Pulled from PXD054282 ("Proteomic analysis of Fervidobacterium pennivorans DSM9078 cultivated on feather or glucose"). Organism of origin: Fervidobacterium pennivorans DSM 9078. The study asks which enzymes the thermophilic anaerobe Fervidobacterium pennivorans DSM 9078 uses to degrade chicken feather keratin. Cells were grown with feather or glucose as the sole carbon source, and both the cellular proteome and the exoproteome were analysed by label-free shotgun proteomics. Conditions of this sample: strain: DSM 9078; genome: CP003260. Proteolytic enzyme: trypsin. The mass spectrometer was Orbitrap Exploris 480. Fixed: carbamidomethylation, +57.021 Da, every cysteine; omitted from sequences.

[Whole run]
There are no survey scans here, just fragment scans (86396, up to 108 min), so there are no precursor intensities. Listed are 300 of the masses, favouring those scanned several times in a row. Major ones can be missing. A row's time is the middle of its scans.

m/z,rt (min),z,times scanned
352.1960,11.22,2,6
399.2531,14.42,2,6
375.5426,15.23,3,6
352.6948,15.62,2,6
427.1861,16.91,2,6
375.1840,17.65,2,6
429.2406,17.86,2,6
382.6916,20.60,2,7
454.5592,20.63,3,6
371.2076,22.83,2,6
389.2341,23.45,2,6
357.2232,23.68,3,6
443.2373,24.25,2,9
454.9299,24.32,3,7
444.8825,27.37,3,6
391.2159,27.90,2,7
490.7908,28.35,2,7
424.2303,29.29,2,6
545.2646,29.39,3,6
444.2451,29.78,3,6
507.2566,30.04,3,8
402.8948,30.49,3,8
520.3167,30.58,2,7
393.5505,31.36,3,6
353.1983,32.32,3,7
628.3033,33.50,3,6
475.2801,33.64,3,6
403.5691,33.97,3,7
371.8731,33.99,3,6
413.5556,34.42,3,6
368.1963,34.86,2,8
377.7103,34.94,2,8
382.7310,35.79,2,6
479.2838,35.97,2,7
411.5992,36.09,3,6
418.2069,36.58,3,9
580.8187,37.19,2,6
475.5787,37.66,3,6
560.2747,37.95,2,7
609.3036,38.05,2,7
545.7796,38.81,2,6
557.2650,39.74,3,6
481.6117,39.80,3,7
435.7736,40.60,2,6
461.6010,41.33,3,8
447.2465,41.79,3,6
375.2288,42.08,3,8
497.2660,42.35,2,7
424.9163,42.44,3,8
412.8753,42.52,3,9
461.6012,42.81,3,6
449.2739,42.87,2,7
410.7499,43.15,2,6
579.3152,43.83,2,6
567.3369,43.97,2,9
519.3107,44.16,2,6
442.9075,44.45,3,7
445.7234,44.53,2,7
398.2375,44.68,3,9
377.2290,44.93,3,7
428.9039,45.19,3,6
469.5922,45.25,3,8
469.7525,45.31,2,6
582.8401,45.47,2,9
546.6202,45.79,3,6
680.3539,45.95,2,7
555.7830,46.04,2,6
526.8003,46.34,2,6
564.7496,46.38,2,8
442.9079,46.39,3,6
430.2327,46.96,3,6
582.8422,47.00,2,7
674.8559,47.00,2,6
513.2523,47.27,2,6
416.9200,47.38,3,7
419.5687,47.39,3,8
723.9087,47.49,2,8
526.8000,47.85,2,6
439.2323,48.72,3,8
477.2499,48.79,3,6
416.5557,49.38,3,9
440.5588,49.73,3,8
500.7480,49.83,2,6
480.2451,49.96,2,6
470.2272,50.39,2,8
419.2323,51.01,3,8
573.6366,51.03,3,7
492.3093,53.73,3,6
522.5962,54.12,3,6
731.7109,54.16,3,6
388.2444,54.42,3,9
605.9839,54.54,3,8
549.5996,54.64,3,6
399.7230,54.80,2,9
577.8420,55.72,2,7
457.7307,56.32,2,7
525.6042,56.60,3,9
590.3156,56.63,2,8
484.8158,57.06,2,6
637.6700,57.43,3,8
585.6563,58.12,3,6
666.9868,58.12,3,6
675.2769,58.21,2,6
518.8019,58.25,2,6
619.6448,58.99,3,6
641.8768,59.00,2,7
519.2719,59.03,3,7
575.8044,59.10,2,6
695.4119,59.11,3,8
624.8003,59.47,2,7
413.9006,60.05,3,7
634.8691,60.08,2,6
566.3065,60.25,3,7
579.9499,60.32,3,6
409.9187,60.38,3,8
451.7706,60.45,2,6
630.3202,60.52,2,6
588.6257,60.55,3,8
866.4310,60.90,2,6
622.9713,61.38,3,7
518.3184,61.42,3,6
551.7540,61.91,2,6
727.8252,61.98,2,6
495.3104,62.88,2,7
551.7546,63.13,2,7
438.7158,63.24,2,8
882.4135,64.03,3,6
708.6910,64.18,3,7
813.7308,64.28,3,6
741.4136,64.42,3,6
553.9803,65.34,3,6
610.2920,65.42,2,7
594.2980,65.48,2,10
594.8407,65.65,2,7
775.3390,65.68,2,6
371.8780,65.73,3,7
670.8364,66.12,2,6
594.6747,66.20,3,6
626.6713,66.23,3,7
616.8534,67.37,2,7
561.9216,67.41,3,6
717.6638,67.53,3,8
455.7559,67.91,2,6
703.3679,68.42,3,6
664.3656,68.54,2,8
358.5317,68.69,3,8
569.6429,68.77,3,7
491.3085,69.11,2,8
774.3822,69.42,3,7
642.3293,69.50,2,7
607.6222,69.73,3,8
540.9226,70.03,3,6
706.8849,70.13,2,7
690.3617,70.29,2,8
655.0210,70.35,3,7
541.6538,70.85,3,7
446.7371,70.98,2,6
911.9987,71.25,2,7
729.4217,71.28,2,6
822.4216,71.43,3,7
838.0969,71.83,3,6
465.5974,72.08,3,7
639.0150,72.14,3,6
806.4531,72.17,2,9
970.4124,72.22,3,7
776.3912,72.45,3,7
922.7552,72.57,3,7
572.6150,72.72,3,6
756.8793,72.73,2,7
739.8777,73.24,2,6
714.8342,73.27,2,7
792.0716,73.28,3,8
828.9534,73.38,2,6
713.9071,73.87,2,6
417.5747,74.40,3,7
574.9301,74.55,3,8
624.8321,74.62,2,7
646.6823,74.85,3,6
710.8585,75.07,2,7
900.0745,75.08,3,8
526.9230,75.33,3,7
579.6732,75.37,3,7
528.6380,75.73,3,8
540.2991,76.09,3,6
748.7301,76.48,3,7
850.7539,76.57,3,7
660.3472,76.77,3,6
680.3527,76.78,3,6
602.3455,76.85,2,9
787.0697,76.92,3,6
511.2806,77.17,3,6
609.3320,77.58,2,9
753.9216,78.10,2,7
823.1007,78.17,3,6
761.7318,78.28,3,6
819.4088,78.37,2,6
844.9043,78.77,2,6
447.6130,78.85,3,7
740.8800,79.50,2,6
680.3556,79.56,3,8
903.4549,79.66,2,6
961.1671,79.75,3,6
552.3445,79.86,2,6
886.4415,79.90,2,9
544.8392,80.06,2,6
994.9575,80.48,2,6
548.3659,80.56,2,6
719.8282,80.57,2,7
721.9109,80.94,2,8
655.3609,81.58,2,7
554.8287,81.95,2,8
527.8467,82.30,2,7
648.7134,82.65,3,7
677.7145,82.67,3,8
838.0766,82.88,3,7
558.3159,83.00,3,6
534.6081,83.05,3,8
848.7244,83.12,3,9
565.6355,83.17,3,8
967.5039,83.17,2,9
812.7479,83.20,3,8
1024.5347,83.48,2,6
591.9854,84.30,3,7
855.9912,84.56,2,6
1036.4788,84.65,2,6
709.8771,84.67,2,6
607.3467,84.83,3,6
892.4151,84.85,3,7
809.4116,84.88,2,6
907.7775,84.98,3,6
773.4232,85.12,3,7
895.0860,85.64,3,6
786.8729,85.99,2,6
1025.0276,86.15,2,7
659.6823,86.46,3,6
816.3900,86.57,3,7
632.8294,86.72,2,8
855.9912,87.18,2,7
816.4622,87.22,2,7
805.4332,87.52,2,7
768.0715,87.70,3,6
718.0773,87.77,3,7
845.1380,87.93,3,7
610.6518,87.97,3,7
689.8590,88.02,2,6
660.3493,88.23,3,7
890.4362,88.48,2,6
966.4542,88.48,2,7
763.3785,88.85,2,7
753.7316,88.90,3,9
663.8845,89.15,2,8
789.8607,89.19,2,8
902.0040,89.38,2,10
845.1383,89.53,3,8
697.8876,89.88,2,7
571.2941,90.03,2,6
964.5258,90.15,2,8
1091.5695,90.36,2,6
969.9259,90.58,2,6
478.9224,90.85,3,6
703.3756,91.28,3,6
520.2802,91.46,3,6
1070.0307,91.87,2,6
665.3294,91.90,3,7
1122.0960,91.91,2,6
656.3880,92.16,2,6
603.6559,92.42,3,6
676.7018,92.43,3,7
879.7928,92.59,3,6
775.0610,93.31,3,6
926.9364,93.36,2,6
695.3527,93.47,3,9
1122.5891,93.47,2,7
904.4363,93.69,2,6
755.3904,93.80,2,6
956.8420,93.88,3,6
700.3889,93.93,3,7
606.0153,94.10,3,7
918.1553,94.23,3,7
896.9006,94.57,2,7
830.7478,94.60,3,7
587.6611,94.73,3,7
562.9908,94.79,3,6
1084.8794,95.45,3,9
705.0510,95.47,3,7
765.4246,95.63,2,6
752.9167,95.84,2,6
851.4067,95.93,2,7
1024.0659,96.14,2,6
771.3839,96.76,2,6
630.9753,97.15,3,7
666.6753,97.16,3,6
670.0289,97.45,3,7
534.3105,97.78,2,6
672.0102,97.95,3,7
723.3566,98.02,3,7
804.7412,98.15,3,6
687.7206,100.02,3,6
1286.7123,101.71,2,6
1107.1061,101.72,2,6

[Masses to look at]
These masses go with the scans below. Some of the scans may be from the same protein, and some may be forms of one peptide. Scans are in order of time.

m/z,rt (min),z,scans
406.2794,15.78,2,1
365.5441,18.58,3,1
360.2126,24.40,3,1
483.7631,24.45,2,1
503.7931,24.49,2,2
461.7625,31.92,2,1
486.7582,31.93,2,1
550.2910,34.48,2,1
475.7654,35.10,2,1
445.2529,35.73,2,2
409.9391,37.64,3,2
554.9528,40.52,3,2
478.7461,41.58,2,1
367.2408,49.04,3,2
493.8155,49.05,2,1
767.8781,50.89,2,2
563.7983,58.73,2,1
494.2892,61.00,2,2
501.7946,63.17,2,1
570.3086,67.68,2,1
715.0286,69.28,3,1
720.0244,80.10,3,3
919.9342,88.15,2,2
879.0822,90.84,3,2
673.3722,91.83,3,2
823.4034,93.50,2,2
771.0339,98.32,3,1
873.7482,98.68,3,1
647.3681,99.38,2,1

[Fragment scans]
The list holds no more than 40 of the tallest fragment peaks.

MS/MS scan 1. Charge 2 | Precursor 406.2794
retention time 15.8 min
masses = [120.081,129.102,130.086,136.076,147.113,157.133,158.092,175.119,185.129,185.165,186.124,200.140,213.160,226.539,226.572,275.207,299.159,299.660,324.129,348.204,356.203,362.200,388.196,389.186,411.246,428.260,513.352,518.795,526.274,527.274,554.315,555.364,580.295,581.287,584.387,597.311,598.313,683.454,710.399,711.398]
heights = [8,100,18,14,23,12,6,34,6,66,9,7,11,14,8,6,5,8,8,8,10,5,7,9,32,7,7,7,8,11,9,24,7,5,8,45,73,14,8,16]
Marked peaks:
y1-17: 158.092
y1: 175.119
y5: 555.364
y6: 683.454
Assignment: KKGILPR
Chance of being right: 0.90
Next best: none close

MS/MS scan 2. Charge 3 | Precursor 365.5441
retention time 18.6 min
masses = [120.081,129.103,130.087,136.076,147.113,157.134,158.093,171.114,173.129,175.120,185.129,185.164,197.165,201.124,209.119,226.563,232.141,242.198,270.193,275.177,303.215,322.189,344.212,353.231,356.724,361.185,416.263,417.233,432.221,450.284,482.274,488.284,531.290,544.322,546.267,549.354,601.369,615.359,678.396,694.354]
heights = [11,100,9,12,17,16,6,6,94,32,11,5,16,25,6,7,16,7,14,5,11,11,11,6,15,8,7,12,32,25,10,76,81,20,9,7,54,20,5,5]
Marked peaks:
imm F: 120.081
y1-18: 129.103
y1-17: 130.087
y1: 147.113
b3^2: 209.119
a2: 242.198
b2: 270.193
y4^2: 275.177
y2: 303.215
p-64^3: 344.212
b3-64: 353.231
b3: 417.233
y3: 450.284
b4-64: 482.274
b4: 546.267
y4: 549.354
y5: 678.396
Assignment: RIM(ox)EVFRK
Chance of being right: 0.99
Next best: none close

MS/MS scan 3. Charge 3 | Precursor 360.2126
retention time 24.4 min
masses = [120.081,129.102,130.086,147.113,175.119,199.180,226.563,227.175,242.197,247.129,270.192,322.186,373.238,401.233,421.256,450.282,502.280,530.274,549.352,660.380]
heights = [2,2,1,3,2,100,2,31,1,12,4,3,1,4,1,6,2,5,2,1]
Relative to scan 2, the neutral mass is about 15.99 Da lighter. Shared peaks include scan 2's b2, y1, y3 and y4. Shifted by that mass: that scan's b3 to 401.233, b4 to 530.274.
Marked peaks:
imm F: 120.081
y1-18: 129.102
y1-17: 130.086
y1: 147.113
a2: 242.197
b2: 270.192
a3: 373.238
b3: 401.233
y3: 450.282
a4: 502.280
b4: 530.274
y4: 549.352
y5-18: 660.380
Assignment: RIMEVFRK
Chance of being right: 0.99
Next best: none close

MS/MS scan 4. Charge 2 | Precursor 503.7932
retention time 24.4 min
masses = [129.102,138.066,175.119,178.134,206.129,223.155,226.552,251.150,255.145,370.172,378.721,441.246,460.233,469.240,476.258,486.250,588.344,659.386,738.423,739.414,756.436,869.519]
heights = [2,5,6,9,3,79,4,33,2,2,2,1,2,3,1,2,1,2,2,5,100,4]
Marked peaks:
y1: 175.119
a2: 223.155
b2: 251.150
int(PASN): 370.172
y7^2: 378.721
int(PASNV): 469.240
y5: 588.344
y6: 659.386
y7-18: 738.423
y7-17: 739.414
y7: 756.436
y8: 869.519
Assignment: HIPASNVLR
Chance of being right: 0.99
Next best: none close

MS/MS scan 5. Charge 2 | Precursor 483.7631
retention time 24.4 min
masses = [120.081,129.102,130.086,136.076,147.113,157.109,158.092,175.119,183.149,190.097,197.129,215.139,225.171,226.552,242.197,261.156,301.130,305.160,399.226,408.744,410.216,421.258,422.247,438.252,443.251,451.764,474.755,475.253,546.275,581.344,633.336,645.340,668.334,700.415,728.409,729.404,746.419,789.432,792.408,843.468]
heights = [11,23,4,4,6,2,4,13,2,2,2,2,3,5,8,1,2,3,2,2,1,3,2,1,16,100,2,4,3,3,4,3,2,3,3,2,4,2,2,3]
Against scan 2, this peptide measures about 128.10 Da lighter. Shared peaks include scan 2's b4. Shifted by that mass: scan 2's y2 to 175.119 (y1 here), y4 to 421.258 (y3 here).
Marked peaks:
imm F: 120.081
y1-18: 157.109
y1-17: 158.092
y1: 175.119
a2: 242.197
y2-17: 305.160
y3: 421.258
p-64^2: 451.764
p-18^2: 474.755
p-17^2: 475.253
b4: 546.275
b5-64: 581.344
y5-64: 633.336
b5: 645.340
b6-64: 728.409
y6-64: 746.419
b6: 792.408
Assignment: RIM(ox)EVFR
Chance of being right: 0.98
Next best: none close

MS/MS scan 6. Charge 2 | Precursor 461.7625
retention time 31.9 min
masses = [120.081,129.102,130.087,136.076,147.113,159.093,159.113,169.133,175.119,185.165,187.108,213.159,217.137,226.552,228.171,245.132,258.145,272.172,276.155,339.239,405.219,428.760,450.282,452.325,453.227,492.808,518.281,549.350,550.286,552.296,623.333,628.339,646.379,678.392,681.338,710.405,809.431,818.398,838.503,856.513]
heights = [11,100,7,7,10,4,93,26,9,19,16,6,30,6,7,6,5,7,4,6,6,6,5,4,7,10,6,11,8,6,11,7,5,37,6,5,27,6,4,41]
Relative to scan 3, this peptide measures about 156.11 Da lighter. The peaks in common include scan 3's y1, y3 and y4. Shifted by that mass: that scan's b3 to 245.132 (b2 here).
Marked peaks:
imm F: 120.081
y1-18: 129.102
y1-17: 130.087
y1: 147.113
a2: 217.137
b2: 245.132
y6^2: 405.219
y3: 450.282
y4: 549.350
y5: 678.392
y6: 809.431
Assignment: IMEVFRK
Chance of being right: 0.99
Next best: none close

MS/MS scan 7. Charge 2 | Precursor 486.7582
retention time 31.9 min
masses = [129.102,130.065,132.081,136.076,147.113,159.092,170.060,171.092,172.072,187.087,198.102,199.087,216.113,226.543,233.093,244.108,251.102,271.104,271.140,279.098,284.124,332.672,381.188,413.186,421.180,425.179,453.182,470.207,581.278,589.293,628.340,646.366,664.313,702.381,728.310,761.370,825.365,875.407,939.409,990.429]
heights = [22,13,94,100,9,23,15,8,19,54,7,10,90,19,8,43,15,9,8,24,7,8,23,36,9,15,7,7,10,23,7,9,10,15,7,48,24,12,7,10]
Marked peaks:
b2: 172.072
b3: 271.140
y5: 589.293
y6: 702.381
Assignment: GNVIGEVER
Chance of being right: 0.55
Next best: none close

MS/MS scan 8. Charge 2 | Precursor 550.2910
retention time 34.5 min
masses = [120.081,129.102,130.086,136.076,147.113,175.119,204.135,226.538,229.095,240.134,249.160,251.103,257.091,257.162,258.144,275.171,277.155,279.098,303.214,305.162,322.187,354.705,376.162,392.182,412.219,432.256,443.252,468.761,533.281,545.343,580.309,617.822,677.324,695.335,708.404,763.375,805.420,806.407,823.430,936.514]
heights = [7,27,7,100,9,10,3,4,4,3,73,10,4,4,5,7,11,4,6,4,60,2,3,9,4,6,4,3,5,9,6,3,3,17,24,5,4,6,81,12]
Marked peaks:
y1-18: 129.102
y1-17: 130.086
imm Y: 136.076
y1: 147.113
a2: 249.160
int(DY-28): 251.103
b2: 277.155
int(DY): 279.098
y2: 303.214
y5^2: 354.705
b3: 392.182
y6^2: 412.219
y3: 432.256
y7^2: 468.761
y4: 545.343
y5: 708.404
y6-18: 805.420
y6-17: 806.407
y6: 823.430
y7: 936.514
Assignment: YIDYLERK
Chance of being right: 0.99
Next best: none close

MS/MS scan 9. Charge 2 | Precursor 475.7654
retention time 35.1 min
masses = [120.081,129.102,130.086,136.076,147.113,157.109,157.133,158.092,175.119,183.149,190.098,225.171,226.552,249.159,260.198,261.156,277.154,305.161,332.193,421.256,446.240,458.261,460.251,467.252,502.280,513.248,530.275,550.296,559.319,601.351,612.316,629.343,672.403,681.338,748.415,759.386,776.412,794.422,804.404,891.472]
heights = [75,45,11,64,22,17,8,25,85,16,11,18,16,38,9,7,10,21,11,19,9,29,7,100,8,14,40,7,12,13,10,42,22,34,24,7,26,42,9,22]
Against scan 5, this peptide measures about 16.00 Da lighter. Recurring here: that scan's y1 and y3. Moved by the same mass: scan 5's b4 to 530.275, b5 to 629.343, b6 to 776.412.
Marked peaks:
imm F: 120.081
y1-18: 157.109
y1-17: 158.092
y1: 175.119
y2-17: 305.161
y3: 421.256
p-17^2: 467.252
a4: 502.280
b4-17: 513.248
b4: 530.275
y4: 550.296
a5: 601.351
b5-17: 612.316
b5: 629.343
y5: 681.338
a6: 748.415
b6-17: 759.386
b6: 776.412
y6: 794.422
Assignment: RIMEVFR
Chance of being right: 0.99
Next best: none close
Probably co-isolated: YIIVQAGGK (2+), giving y1 147.113, y3 261.156, b2 277.154, y4 332.193, y5 460.251, y6 559.319, y7 672.403

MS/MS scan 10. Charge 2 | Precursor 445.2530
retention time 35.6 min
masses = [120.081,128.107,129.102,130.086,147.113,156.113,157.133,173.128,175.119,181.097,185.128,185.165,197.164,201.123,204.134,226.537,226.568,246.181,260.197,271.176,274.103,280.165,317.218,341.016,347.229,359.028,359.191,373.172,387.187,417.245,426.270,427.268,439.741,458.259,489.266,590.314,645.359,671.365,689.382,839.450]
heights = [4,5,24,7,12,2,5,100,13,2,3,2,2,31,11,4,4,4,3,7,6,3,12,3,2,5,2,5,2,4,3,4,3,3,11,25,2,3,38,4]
Marked peaks:
y1-18: 129.102
y1-17: 130.086
y1: 147.113
a2: 173.128
b2: 201.123
y2: 204.134
int(TGD): 274.103
y3: 317.218
int(VTGD): 373.172
int(TGDL): 387.187
b5: 458.259
y5: 489.266
y6: 590.314
y7-18: 671.365
y7: 689.382
Assignment: SIVTGDLGK
Chance of being right: 0.99
Next best: none close

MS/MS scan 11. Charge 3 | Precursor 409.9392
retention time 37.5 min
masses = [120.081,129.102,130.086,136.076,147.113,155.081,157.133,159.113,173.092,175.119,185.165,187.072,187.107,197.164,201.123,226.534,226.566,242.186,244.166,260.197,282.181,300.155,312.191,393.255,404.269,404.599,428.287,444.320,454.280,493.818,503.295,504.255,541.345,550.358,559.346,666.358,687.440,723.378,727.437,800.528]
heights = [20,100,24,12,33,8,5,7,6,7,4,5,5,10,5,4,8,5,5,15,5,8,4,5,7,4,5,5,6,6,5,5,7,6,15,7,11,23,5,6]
Marked peaks:
y1-18: 129.102
y1-17: 130.086
y1: 147.113
b2: 242.186
y2: 260.197
int(DAI): 300.155
b3-17: 312.191
b4: 428.287
y4: 444.320
y9^2: 493.818
y10^2: 550.358
y5: 559.346
y6: 687.440
y7: 800.528
Assignment: KLSVIKDAILK
Chance of being right: 0.99
Next best: none close

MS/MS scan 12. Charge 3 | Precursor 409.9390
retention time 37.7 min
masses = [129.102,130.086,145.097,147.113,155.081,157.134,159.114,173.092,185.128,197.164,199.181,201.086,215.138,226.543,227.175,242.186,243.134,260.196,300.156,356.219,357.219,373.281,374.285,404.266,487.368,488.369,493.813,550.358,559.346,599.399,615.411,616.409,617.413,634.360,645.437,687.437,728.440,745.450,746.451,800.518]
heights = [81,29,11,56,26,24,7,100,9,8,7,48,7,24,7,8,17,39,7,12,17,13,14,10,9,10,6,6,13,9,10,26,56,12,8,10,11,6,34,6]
The same precursor as scan 11 and at about the same time. Recurring here: that scan's b2, y1, y2, y5, y6, y7, y9^2 and y10^2.
Marked peaks:
y1-18: 129.102
y1-17: 130.086
y1: 147.113
b2: 242.186
y2: 260.196
int(DAI): 300.156
y3: 373.281
p-17^3: 404.266
y9^2: 493.813
y10^2: 550.358
y5: 559.346
y6: 687.437
y7: 800.518
Assignment: KLSVIKDAILK
Chance of being right: 0.99
Next best: none close

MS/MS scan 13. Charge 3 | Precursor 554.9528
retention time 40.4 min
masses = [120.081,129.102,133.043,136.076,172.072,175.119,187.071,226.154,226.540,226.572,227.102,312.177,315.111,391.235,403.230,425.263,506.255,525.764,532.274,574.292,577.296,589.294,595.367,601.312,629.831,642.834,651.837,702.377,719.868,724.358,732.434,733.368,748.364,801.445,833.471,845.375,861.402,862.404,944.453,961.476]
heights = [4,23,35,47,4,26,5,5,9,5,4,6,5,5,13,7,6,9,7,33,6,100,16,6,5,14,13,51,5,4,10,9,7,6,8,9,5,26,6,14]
Marked peaks:
imm Y: 136.076
int(NG): 172.072
y1: 175.119
int(DA): 187.071
b3: 391.235
y3: 403.230
b4: 506.255
y4: 532.274
b5: 577.296
y5: 589.294
y6: 702.377
b7: 748.364
y7: 801.445
b8-17: 845.375
b8: 862.404
b9-17: 944.453
b9: 961.476
Assignment: KVYDANGNVIGEVER
Chance of being right: 0.99
Next best: none close

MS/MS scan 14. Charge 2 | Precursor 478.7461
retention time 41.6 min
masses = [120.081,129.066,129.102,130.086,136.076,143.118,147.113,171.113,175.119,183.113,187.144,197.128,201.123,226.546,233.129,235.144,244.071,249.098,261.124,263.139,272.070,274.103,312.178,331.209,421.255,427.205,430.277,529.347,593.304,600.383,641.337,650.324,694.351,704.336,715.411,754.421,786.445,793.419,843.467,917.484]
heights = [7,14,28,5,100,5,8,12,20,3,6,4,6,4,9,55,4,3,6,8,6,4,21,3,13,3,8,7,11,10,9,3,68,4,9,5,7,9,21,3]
Marked peaks:
imm F: 120.081
imm Y: 136.076
y1: 175.119
int(VT-18): 183.113
int(VT): 201.123
a2: 235.144
b2: 263.139
int(TGD): 274.103
y3: 421.255
y5: 593.304
y6: 694.351
y7: 793.419
Assignment: YVTGDFVR
Chance of being right: 0.99
Next best: none close

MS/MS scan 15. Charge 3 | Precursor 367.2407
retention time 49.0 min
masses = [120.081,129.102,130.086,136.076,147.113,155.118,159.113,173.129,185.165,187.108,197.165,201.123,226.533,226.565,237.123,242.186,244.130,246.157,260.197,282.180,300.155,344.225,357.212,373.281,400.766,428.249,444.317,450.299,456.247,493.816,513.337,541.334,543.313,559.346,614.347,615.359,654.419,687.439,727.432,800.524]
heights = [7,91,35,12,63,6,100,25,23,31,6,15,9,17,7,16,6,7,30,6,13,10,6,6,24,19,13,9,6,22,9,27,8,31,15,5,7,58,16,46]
Relative to scan 12, this peptide measures about 128.09 Da lighter. The peaks in common include that scan's y1, y2, y3, y5, y6, y7 and y9^2.
Marked peaks:
y1-18: 129.102
y1-17: 130.086
y1: 147.113
int(SV-28): 159.113
a2: 173.129
int(SV): 187.108
b2: 201.123
y2-18: 242.186
int(KD): 244.130
y2: 260.197
b3-18: 282.180
int(DAI): 300.155
y6^2: 344.225
int(IKD): 357.212
y3: 373.281
y7^2: 400.766
int(IKDA): 428.249
y4: 444.317
y8^2: 450.299
y9^2: 493.816
y5-18: 541.334
y5: 559.346
y6: 687.439
b7: 727.432
y7: 800.524
Assignment: LSVIKDAILK
Chance of being right: 0.99
Next best: none close

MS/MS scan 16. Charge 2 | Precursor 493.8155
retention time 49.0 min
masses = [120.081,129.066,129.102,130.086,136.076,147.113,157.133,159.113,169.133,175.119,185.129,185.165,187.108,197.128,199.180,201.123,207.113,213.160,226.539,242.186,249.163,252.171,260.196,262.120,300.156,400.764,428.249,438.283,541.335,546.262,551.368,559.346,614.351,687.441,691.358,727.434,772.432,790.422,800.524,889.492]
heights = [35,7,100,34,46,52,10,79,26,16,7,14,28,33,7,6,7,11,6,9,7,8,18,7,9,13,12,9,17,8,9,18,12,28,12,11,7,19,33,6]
Relative to scan 15, this peptide measures about 113.08 Da lighter. The peaks in common include scan 15's y1, y2, y5, y6, y7 and y7^2. Moved by the same mass: that scan's b7 to 614.351 (b6 here).
Marked peaks:
y1-18: 129.102
y1-17: 130.086
y1: 147.113
int(AI-28): 157.133
a2: 159.113
int(AI): 185.129
int(VI-28): 185.165
b2: 187.108
int(VI): 213.160
y2-18: 242.186
y2: 260.196
int(DAI): 300.156
y7^2: 400.764
int(IKDA): 428.249
y5-18: 541.335
y5: 559.346
b6: 614.351
y6: 687.441
b7: 727.434
y7: 800.524
Assignment: SVIKDAILK
Chance of being right: 0.99
Next best: none close

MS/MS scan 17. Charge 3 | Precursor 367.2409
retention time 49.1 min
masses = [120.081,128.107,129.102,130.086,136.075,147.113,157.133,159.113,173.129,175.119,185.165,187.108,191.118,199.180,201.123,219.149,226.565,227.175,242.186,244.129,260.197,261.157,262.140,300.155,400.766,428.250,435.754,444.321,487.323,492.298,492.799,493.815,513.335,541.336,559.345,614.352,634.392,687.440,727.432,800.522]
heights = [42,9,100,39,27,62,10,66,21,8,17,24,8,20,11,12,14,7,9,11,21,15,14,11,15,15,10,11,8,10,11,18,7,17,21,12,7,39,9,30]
Same precursor as scan 15 and at about the same time. The peaks in common include that scan's y1, y2, y4, y5, y6, y7, y7^2 and y9^2.
Marked peaks:
y1-18: 129.102
y1-17: 130.086
y1: 147.113
a2: 173.129
b2: 201.123
y2-18: 242.186
y2: 260.197
int(DAI): 300.155
y7^2: 400.766
int(IKDA): 428.250
y4: 444.321
y9^2: 493.815
y5-18: 541.336
y5: 559.345
y6: 687.440
b7: 727.432
y7: 800.522
Assignment: LSVIKDAILK
Chance of being right: 0.99
Next best: none close

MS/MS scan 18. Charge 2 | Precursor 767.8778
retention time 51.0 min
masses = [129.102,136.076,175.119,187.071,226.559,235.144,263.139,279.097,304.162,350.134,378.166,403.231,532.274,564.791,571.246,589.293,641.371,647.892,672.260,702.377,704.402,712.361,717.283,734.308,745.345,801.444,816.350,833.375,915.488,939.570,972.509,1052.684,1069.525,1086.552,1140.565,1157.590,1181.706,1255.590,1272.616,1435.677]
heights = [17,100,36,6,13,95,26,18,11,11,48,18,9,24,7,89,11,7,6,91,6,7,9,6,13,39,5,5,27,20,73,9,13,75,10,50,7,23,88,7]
Compared with scan 13, the neutral mass is about 128.10 Da lighter. Recurring here: scan 13's y1, y3, y4, y5, y6 and y7. Shifted by that mass: scan 13's b3 to 263.139 (b2 here), b4 to 378.166 (b3 here), b8 to 734.308 (b7 here), b9 to 833.375 (b8 here).
Marked peaks:
imm Y: 136.076
y1: 175.119
int(DA): 187.071
a2: 235.144
b2: 263.139
int(YD): 279.097
y2: 304.162
int(YDA): 350.134
b3: 378.166
y3: 403.231
y4: 532.274
y5: 589.293
y6: 702.377
b7-17: 717.283
b7: 734.308
y7: 801.444
b8-17: 816.350
b8: 833.375
y8: 915.488
y9: 972.509
y10-17: 1069.525
y10: 1086.552
y11-17: 1140.565
y11: 1157.590
y12-17: 1255.590
y12: 1272.616
y13: 1435.677
Assignment: VYDANGNVIGEVER
Chance of being right: 0.99
Next best: none close

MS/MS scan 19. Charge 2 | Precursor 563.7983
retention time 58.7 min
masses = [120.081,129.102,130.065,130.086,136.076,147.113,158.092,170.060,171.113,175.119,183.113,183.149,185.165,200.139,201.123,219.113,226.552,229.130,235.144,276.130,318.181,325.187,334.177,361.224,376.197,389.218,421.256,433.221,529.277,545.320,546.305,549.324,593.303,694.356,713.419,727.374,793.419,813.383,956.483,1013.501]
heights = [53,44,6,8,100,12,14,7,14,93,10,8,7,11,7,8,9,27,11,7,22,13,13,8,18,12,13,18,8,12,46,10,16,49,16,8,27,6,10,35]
Against scan 14, this peptide measures about 170.10 Da heavier. Recurring here: scan 14's y1, y3, y5, y6 and y7.
Marked peaks:
imm F: 120.081
imm Y: 136.076
y1-17: 158.092
b2: 171.113
y1: 175.119
int(VT-18): 183.113
int(VT): 201.123
b3: 334.177
y3: 421.256
y5: 593.303
y6: 694.356
y7: 793.419
y8: 956.483
y9: 1013.501
Assignment: IGYVTGDFVR
Chance of being right: 0.99
Next best: none close

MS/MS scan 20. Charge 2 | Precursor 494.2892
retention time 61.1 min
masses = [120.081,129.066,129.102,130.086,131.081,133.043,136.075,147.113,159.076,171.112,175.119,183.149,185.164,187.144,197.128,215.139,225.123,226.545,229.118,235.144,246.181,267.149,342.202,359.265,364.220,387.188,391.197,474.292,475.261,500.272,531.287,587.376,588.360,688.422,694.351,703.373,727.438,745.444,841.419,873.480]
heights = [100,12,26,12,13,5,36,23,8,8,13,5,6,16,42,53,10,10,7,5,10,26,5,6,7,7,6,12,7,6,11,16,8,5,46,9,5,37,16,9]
Marked peaks:
y1-18: 129.102
y1-17: 130.086
y1: 147.113
a2: 215.139
b2-18: 225.123
y2: 246.181
int(LDL): 342.202
y3: 359.265
y7-18^2: 364.220
int(GTLD): 387.188
y4: 474.292
y5: 587.376
y6: 688.422
y7-18: 727.438
y7: 745.444
Assignment: EIGTLDLVK
Chance of being right: 0.99
Next best: none close

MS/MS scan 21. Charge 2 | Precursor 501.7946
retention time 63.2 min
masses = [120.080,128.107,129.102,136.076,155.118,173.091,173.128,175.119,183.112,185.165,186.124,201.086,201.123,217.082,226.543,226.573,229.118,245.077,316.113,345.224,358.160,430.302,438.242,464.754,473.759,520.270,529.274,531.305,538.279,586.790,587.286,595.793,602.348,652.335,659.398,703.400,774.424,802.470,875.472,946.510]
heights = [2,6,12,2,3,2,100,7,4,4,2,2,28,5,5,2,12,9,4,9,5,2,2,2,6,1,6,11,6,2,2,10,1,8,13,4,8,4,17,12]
Relative to scan 10, the neutral mass is about 113.08 Da heavier. Shared peaks include scan 10's b2. Moved by the same mass: scan 10's y3 to 430.302 (y4 here), y5 to 602.348 (y6 here), y6 to 703.400 (y7 here), y7 to 802.470 (y8 here).
Marked peaks:
a2: 173.128
b2-18: 183.112
int(GK): 186.124
b2: 201.123
int(DL): 229.118
y4: 430.302
y6: 602.348
y7: 703.400
y8: 802.470
Assignment: SIVTGDLGKL
Chance of being right: 0.80
Next best: none close

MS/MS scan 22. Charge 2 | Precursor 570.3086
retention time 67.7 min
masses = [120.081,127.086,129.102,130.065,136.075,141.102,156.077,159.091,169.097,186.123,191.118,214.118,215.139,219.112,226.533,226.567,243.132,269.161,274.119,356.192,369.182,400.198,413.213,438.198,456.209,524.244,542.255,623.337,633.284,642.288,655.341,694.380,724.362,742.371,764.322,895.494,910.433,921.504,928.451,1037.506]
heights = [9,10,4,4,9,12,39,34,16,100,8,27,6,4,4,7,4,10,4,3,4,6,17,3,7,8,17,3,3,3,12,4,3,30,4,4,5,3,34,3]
Marked peaks:
imm F: 120.081
y1-18: 129.102
imm Y: 136.075
a2: 191.118
b2: 219.112
y5: 623.337
y6: 694.380
b7-17: 742.371
y8: 921.504
Assignment: AFNLALEYAK
Chance of being right: 0.90
Next best: none close

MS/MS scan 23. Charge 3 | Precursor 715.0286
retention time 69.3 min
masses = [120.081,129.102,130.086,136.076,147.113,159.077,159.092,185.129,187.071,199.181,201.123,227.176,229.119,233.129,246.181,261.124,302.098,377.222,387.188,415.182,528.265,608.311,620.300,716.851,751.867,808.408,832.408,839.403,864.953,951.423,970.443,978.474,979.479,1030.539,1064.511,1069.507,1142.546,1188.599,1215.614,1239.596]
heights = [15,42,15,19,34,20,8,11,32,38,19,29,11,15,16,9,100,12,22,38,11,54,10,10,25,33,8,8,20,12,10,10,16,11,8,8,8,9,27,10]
Marked peaks:
y1-18: 129.102
y1-17: 130.086
y1: 147.113
a2: 159.077
int(LA): 185.129
b2: 187.071
int(II-28): 199.181
int(DI-28): 201.123
int(II): 227.176
int(DI): 229.119
y2: 246.181
b3: 302.098
y3: 377.222
a4: 387.188
b4: 415.182
b5: 528.265
y11^2: 608.311
y14^2: 751.867
y15^2: 808.408
y16^2: 864.953
y11: 1215.614
Assignment: DADIILATDPDADRNAVMVK
Chance of being right: 0.90
Next best: none close

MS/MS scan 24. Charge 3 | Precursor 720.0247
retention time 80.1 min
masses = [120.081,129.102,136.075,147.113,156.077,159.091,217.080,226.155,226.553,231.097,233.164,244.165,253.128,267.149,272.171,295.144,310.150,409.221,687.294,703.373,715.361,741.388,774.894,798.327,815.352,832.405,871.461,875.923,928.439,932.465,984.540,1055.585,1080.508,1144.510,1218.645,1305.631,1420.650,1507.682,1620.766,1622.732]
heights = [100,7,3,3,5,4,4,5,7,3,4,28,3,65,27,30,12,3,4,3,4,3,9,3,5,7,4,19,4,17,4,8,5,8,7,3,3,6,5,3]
Marked peaks:
imm F: 120.081
y1-18: 129.102
imm Y: 136.075
y1: 147.113
imm W: 159.091
y2-18: 226.155
int(TE): 231.097
y2: 244.165
a2: 267.149
b2: 295.144
y7: 715.361
y14^2: 774.894
y15^2: 832.405
y8: 871.461
y16^2: 875.923
y17^2: 932.465
y9: 984.540
y10: 1055.585
y11: 1218.645
Assignment: FFLSDGSWYAIRPSGTEPK
Chance of being right: 0.99
Next best: none close

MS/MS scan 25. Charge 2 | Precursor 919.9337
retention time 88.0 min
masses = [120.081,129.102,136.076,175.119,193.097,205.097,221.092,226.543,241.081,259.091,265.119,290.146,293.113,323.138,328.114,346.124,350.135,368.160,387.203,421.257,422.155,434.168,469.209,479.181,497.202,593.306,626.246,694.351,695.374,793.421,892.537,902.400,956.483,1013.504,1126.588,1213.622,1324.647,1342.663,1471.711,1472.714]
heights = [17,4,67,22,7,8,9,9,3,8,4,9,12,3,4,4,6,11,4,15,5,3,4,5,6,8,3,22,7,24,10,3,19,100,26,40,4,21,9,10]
Relative to scan 19, this peptide measures about 712.27 Da heavier. Shared peaks include scan 19's y1, y3, y5, y6, y7, y8 and y9.
Marked peaks:
imm F: 120.081
imm Y: 136.076
y1: 175.119
int(GY-28): 193.097
b2: 205.097
int(GY): 221.092
int(EE-18): 241.081
int(EE): 259.091
int(YE-28): 265.119
int(YE): 293.113
int(EES-18): 328.114
int(EES): 346.124
int(GYE): 350.135
b3: 368.160
y3: 421.257
int(YEE): 422.155
a4: 469.209
b4: 497.202
y5: 593.306
b5: 626.246
y6: 694.351
y7: 793.421
y8: 956.483
y9: 1013.504
y10: 1126.588
y11: 1213.622
y12-18: 1324.647
y12: 1342.663
y13: 1471.711
y13 isotope: 1472.714
Assignment: FGYEESIGYVTGDFVR
Chance of being right: 0.99
Next best: none close

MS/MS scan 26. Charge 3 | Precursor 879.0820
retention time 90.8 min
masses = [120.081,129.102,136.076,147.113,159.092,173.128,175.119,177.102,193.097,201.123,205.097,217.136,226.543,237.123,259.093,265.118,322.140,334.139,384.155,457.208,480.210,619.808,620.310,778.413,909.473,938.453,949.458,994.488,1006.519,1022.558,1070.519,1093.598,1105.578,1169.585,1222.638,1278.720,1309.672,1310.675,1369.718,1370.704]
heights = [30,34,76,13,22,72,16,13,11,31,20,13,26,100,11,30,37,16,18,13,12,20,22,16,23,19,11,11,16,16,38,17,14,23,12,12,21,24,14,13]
Marked peaks:
imm F: 120.081
y1-18: 129.102
imm Y: 136.076
y1: 147.113
int(SL-28): 173.128
int(SL): 201.123
a2: 237.123
b2: 265.118
b3: 322.140
int(YGY): 384.155
y4: 480.210
y7: 778.413
y17^2: 994.488
y9-64: 1006.519
y9: 1070.519
y10: 1169.585
Assignment: TYGYYLEDNFSLVYEGLKGM(ox)EK
Chance of being right: 0.90
Next best: none close

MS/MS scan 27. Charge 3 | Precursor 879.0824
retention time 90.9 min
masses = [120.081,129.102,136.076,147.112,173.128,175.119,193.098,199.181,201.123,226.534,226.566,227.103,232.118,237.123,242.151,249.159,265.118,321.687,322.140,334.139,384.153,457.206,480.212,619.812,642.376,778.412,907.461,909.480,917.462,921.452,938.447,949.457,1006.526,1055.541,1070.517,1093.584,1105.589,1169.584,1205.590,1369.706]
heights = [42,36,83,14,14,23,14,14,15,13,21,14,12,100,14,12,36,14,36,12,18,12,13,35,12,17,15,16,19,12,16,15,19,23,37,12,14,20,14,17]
The same precursor as scan 26 and at about the same time. The peaks in common include that scan's b2, b3, y1, y4, y7, y9 and y10.
Marked peaks:
imm F: 120.081
y1-18: 129.102
imm Y: 136.076
y1: 147.112
int(SL-28): 173.128
int(SL): 201.123
a2: 237.123
b2: 265.118
b3: 322.140
int(YGY): 384.153
y4: 480.212
y7: 778.412
y8: 907.461
y9-64: 1006.526
y9: 1070.517
y10-64: 1105.589
y10: 1169.584
y12: 1369.706
Assignment: TYGYYLEDNFSLVYEGLKGM(ox)EK
Chance of being right: 0.90
Next best: none close

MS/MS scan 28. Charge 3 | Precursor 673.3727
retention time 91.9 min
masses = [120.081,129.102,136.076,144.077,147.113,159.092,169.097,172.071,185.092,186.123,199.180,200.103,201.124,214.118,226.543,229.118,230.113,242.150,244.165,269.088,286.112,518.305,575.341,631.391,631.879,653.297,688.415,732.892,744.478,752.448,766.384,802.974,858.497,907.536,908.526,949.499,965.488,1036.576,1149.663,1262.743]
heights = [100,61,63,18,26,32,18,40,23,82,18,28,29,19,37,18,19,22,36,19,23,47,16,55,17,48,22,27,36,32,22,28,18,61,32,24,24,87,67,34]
Marked peaks:
y1-18: 129.102
imm Y: 136.076
a2: 144.077
y1: 147.113
b2: 172.071
int(LS): 201.124
int(QT): 230.113
int(GAL): 242.150
b3-17: 269.088
b3: 286.112
y4: 518.305
y9^2: 575.341
y5: 631.391
y10^2: 631.879
y11^2: 688.415
y6: 744.478
y13^2: 752.448
y14^2: 802.974
y15-17^2: 858.497
y7: 907.536
y8: 1036.576
y9: 1149.663
y10: 1262.743
Assignment: NGNQTGALLIEYLLSQRK
Chance of being right: 0.99
Next best: none close

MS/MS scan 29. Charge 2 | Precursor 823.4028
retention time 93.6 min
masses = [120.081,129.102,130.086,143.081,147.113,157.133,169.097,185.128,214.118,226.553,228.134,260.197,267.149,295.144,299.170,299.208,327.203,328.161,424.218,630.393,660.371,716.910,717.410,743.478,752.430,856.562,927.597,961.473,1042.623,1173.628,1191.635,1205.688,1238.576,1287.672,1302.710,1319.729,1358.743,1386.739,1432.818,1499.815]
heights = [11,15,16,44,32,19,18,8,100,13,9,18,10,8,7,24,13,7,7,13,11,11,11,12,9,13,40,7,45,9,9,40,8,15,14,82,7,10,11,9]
Marked peaks:
imm F: 120.081
a2: 267.149
b2: 295.144
y8-18: 961.473
y11: 1238.576
Assignment: FFLSDGSWYAIRPS
Chance of being right: 0.50
Next best: none close

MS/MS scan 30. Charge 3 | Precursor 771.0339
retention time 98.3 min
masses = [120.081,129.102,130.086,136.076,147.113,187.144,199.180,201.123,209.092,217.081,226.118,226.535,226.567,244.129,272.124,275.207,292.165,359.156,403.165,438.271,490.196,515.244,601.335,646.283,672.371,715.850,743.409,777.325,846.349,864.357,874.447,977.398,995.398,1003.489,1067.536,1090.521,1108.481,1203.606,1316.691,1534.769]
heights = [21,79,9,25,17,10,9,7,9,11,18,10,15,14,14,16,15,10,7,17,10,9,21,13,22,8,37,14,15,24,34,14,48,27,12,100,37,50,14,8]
Marked peaks:
y1-18: 129.102
y1-17: 130.086
imm Y: 136.076
y1: 147.113
int(IS): 201.123
int(SE): 217.081
b2-18: 226.118
b2: 244.129
int(DGV): 272.124
y2: 275.207
int(YK): 292.165
b3: 359.156
int(DGVM): 403.165
y3: 438.271
b5: 515.244
y4: 601.335
b6: 646.283
y5: 672.371
y12-17^2: 715.850
y6: 743.409
b7: 777.325
b8-18: 846.349
b8: 864.357
y7: 874.447
b9: 995.398
y8: 1003.489
y9: 1090.521
b10: 1108.481
y10: 1203.606
y11: 1316.691
y13: 1534.769
Assignment: DKDGVMMSMIISEMAAYYKK
Chance of being right: 0.99
Next best: none close

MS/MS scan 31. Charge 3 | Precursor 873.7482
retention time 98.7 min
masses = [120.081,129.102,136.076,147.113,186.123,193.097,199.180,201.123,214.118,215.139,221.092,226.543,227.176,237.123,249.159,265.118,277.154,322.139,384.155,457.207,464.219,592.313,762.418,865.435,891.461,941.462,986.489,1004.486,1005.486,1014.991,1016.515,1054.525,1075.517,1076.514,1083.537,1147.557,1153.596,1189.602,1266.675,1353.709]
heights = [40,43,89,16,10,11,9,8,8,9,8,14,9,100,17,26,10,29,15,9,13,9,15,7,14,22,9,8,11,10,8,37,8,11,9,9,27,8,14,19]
Relative to scan 26, this peptide measures about 16.00 Da lighter. Recurring here: that scan's b2, b3 and y1. Moved by the same mass, divided by the ion's charge: scan 26's y4 to 464.219, y7 to 762.418, y9 to 1054.525, y10 to 1153.596, y17^2 to 986.489.
Marked peaks:
imm F: 120.081
y1-18: 129.102
imm Y: 136.076
y1: 147.113
int(KG): 186.123
int(YG-28): 193.097
int(SL): 201.123
int(YG): 221.092
a2: 237.123
int(YL-28): 249.159
b2: 265.118
int(YL): 277.154
b3: 322.139
int(YGY): 384.155
y4: 464.219
y5: 592.313
y7: 762.418
y15^2: 865.435
y8: 891.461
y17^2: 986.489
y9: 1054.525
y10: 1153.596
y11: 1266.675
y12: 1353.709
Assignment: TYGYYLEDNFSLVYEGLKGMEK
Chance of being right: 0.99
Next best: none close

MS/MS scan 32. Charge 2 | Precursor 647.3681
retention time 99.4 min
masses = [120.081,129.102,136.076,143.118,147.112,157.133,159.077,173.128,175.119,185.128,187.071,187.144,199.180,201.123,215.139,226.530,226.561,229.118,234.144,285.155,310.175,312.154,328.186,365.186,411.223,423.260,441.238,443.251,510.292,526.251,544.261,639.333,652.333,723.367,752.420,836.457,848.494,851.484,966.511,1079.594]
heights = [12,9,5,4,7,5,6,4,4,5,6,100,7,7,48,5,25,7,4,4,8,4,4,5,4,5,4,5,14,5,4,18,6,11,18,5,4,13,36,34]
Marked peaks:
y1-18: 129.102
imm Y: 136.076
y1: 147.112
int(SL-28): 173.128
a2: 187.144
int(SL): 201.123
b2: 215.139
int(ID): 229.118
y2: 310.175
int(IDV): 328.186
y3: 423.260
b4: 443.251
y4: 510.292
y5: 639.333
y6: 752.420
y7: 851.484
y8: 966.511
y9: 1079.594
Assignment: TLIDVLESLYK
Chance of being right: 0.99
Next best: none close

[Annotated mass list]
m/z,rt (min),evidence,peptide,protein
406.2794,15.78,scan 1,KKGILPR,Phosphomannomutase (H9UCY0)
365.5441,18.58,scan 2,RIM(ox)EVFRK,Phosphomannomutase (H9UCY0)
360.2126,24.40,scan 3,RIMEVFRK,Phosphomannomutase (H9UCY0)
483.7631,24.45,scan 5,RIM(ox)EVFR,Phosphomannomutase (H9UCY0)
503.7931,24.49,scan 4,HIPASNVLR,Phosphomannomutase (H9UCY0)
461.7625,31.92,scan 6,IMEVFRK,Phosphomannomutase (H9UCY0)
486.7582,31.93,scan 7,GNVIGEVER (uncertain),"Phosphomannomutase (H9UCY0), if the peptide is right"
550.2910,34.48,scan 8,YIDYLERK,Phosphomannomutase (H9UCY0)
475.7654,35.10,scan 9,RIMEVFR,Phosphomannomutase (H9UCY0)
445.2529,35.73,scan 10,SIVTGDLGK,Phosphomannomutase (H9UCY0)
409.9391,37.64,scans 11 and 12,KLSVIKDAILK,Phosphomannomutase (H9UCY0)
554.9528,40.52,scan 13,KVYDANGNVIGEVER,Phosphomannomutase (H9UCY0)
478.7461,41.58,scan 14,YVTGDFVR,Phosphomannomutase (H9UCY0)
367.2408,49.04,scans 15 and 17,LSVIKDAILK,Phosphomannomutase (H9UCY0)
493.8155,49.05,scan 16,SVIKDAILK,Phosphomannomutase (H9UCY0)
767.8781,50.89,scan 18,VYDANGNVIGEVER,Phosphomannomutase (H9UCY0)
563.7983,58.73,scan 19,IGYVTGDFVR,Phosphomannomutase (H9UCY0)
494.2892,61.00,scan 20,EIGTLDLVK,Phosphomannomutase (H9UCY0)
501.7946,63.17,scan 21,SIVTGDLGKL (uncertain),"Phosphomannomutase (H9UCY0), if the peptide is right"
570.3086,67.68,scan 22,AFNLALEYAK,Phosphomannomutase (H9UCY0)
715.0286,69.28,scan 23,DADIILATDPDADRNAVMVK,Phosphomannomutase (H9UCY0)
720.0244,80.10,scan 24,FFLSDGSWYAIRPSGTEPK,Phosphomannomutase (H9UCY0)
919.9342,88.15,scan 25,FGYEESIGYVTGDFVR,Phosphomannomutase (H9UCY0)
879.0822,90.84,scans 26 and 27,TYGYYLEDNFSLVYEGLKGM(ox)EK,Phosphomannomutase (H9UCY0)
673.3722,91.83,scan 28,NGNQTGALLIEYLLSQRK,Phosphomannomutase (H9UCY0)
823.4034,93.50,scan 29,FFLSDGSWYAIRPS (uncertain),"Phosphomannomutase (H9UCY0), if the peptide is right"
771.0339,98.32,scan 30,DKDGVMMSMIISEMAAYYKK,Phosphomannomutase (H9UCY0)
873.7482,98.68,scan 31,TYGYYLEDNFSLVYEGLKGMEK,Phosphomannomutase (H9UCY0)
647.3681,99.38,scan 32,TLIDVLESLYK,Phosphomannomutase (H9UCY0)

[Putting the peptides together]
- Scans 1, 2, 3, 4, 5, 6, 8, 9, 10, 11, 12, 13, 14, 15, 16, 17, 18, 19, 20, 22, 23, 24, 25, 26, 27, 28, 30, 31 and 32: 23 peptides of Phosphomannomutase (Ferpe_1295, H9UCY0). These scans cover residues 282-291, 294-313, 322-346, 353-361, 396-431, 435-467, 470-477, 482-540 and 558-568 of its 573 residues. Scans 7, 21 and 29 may belong here too.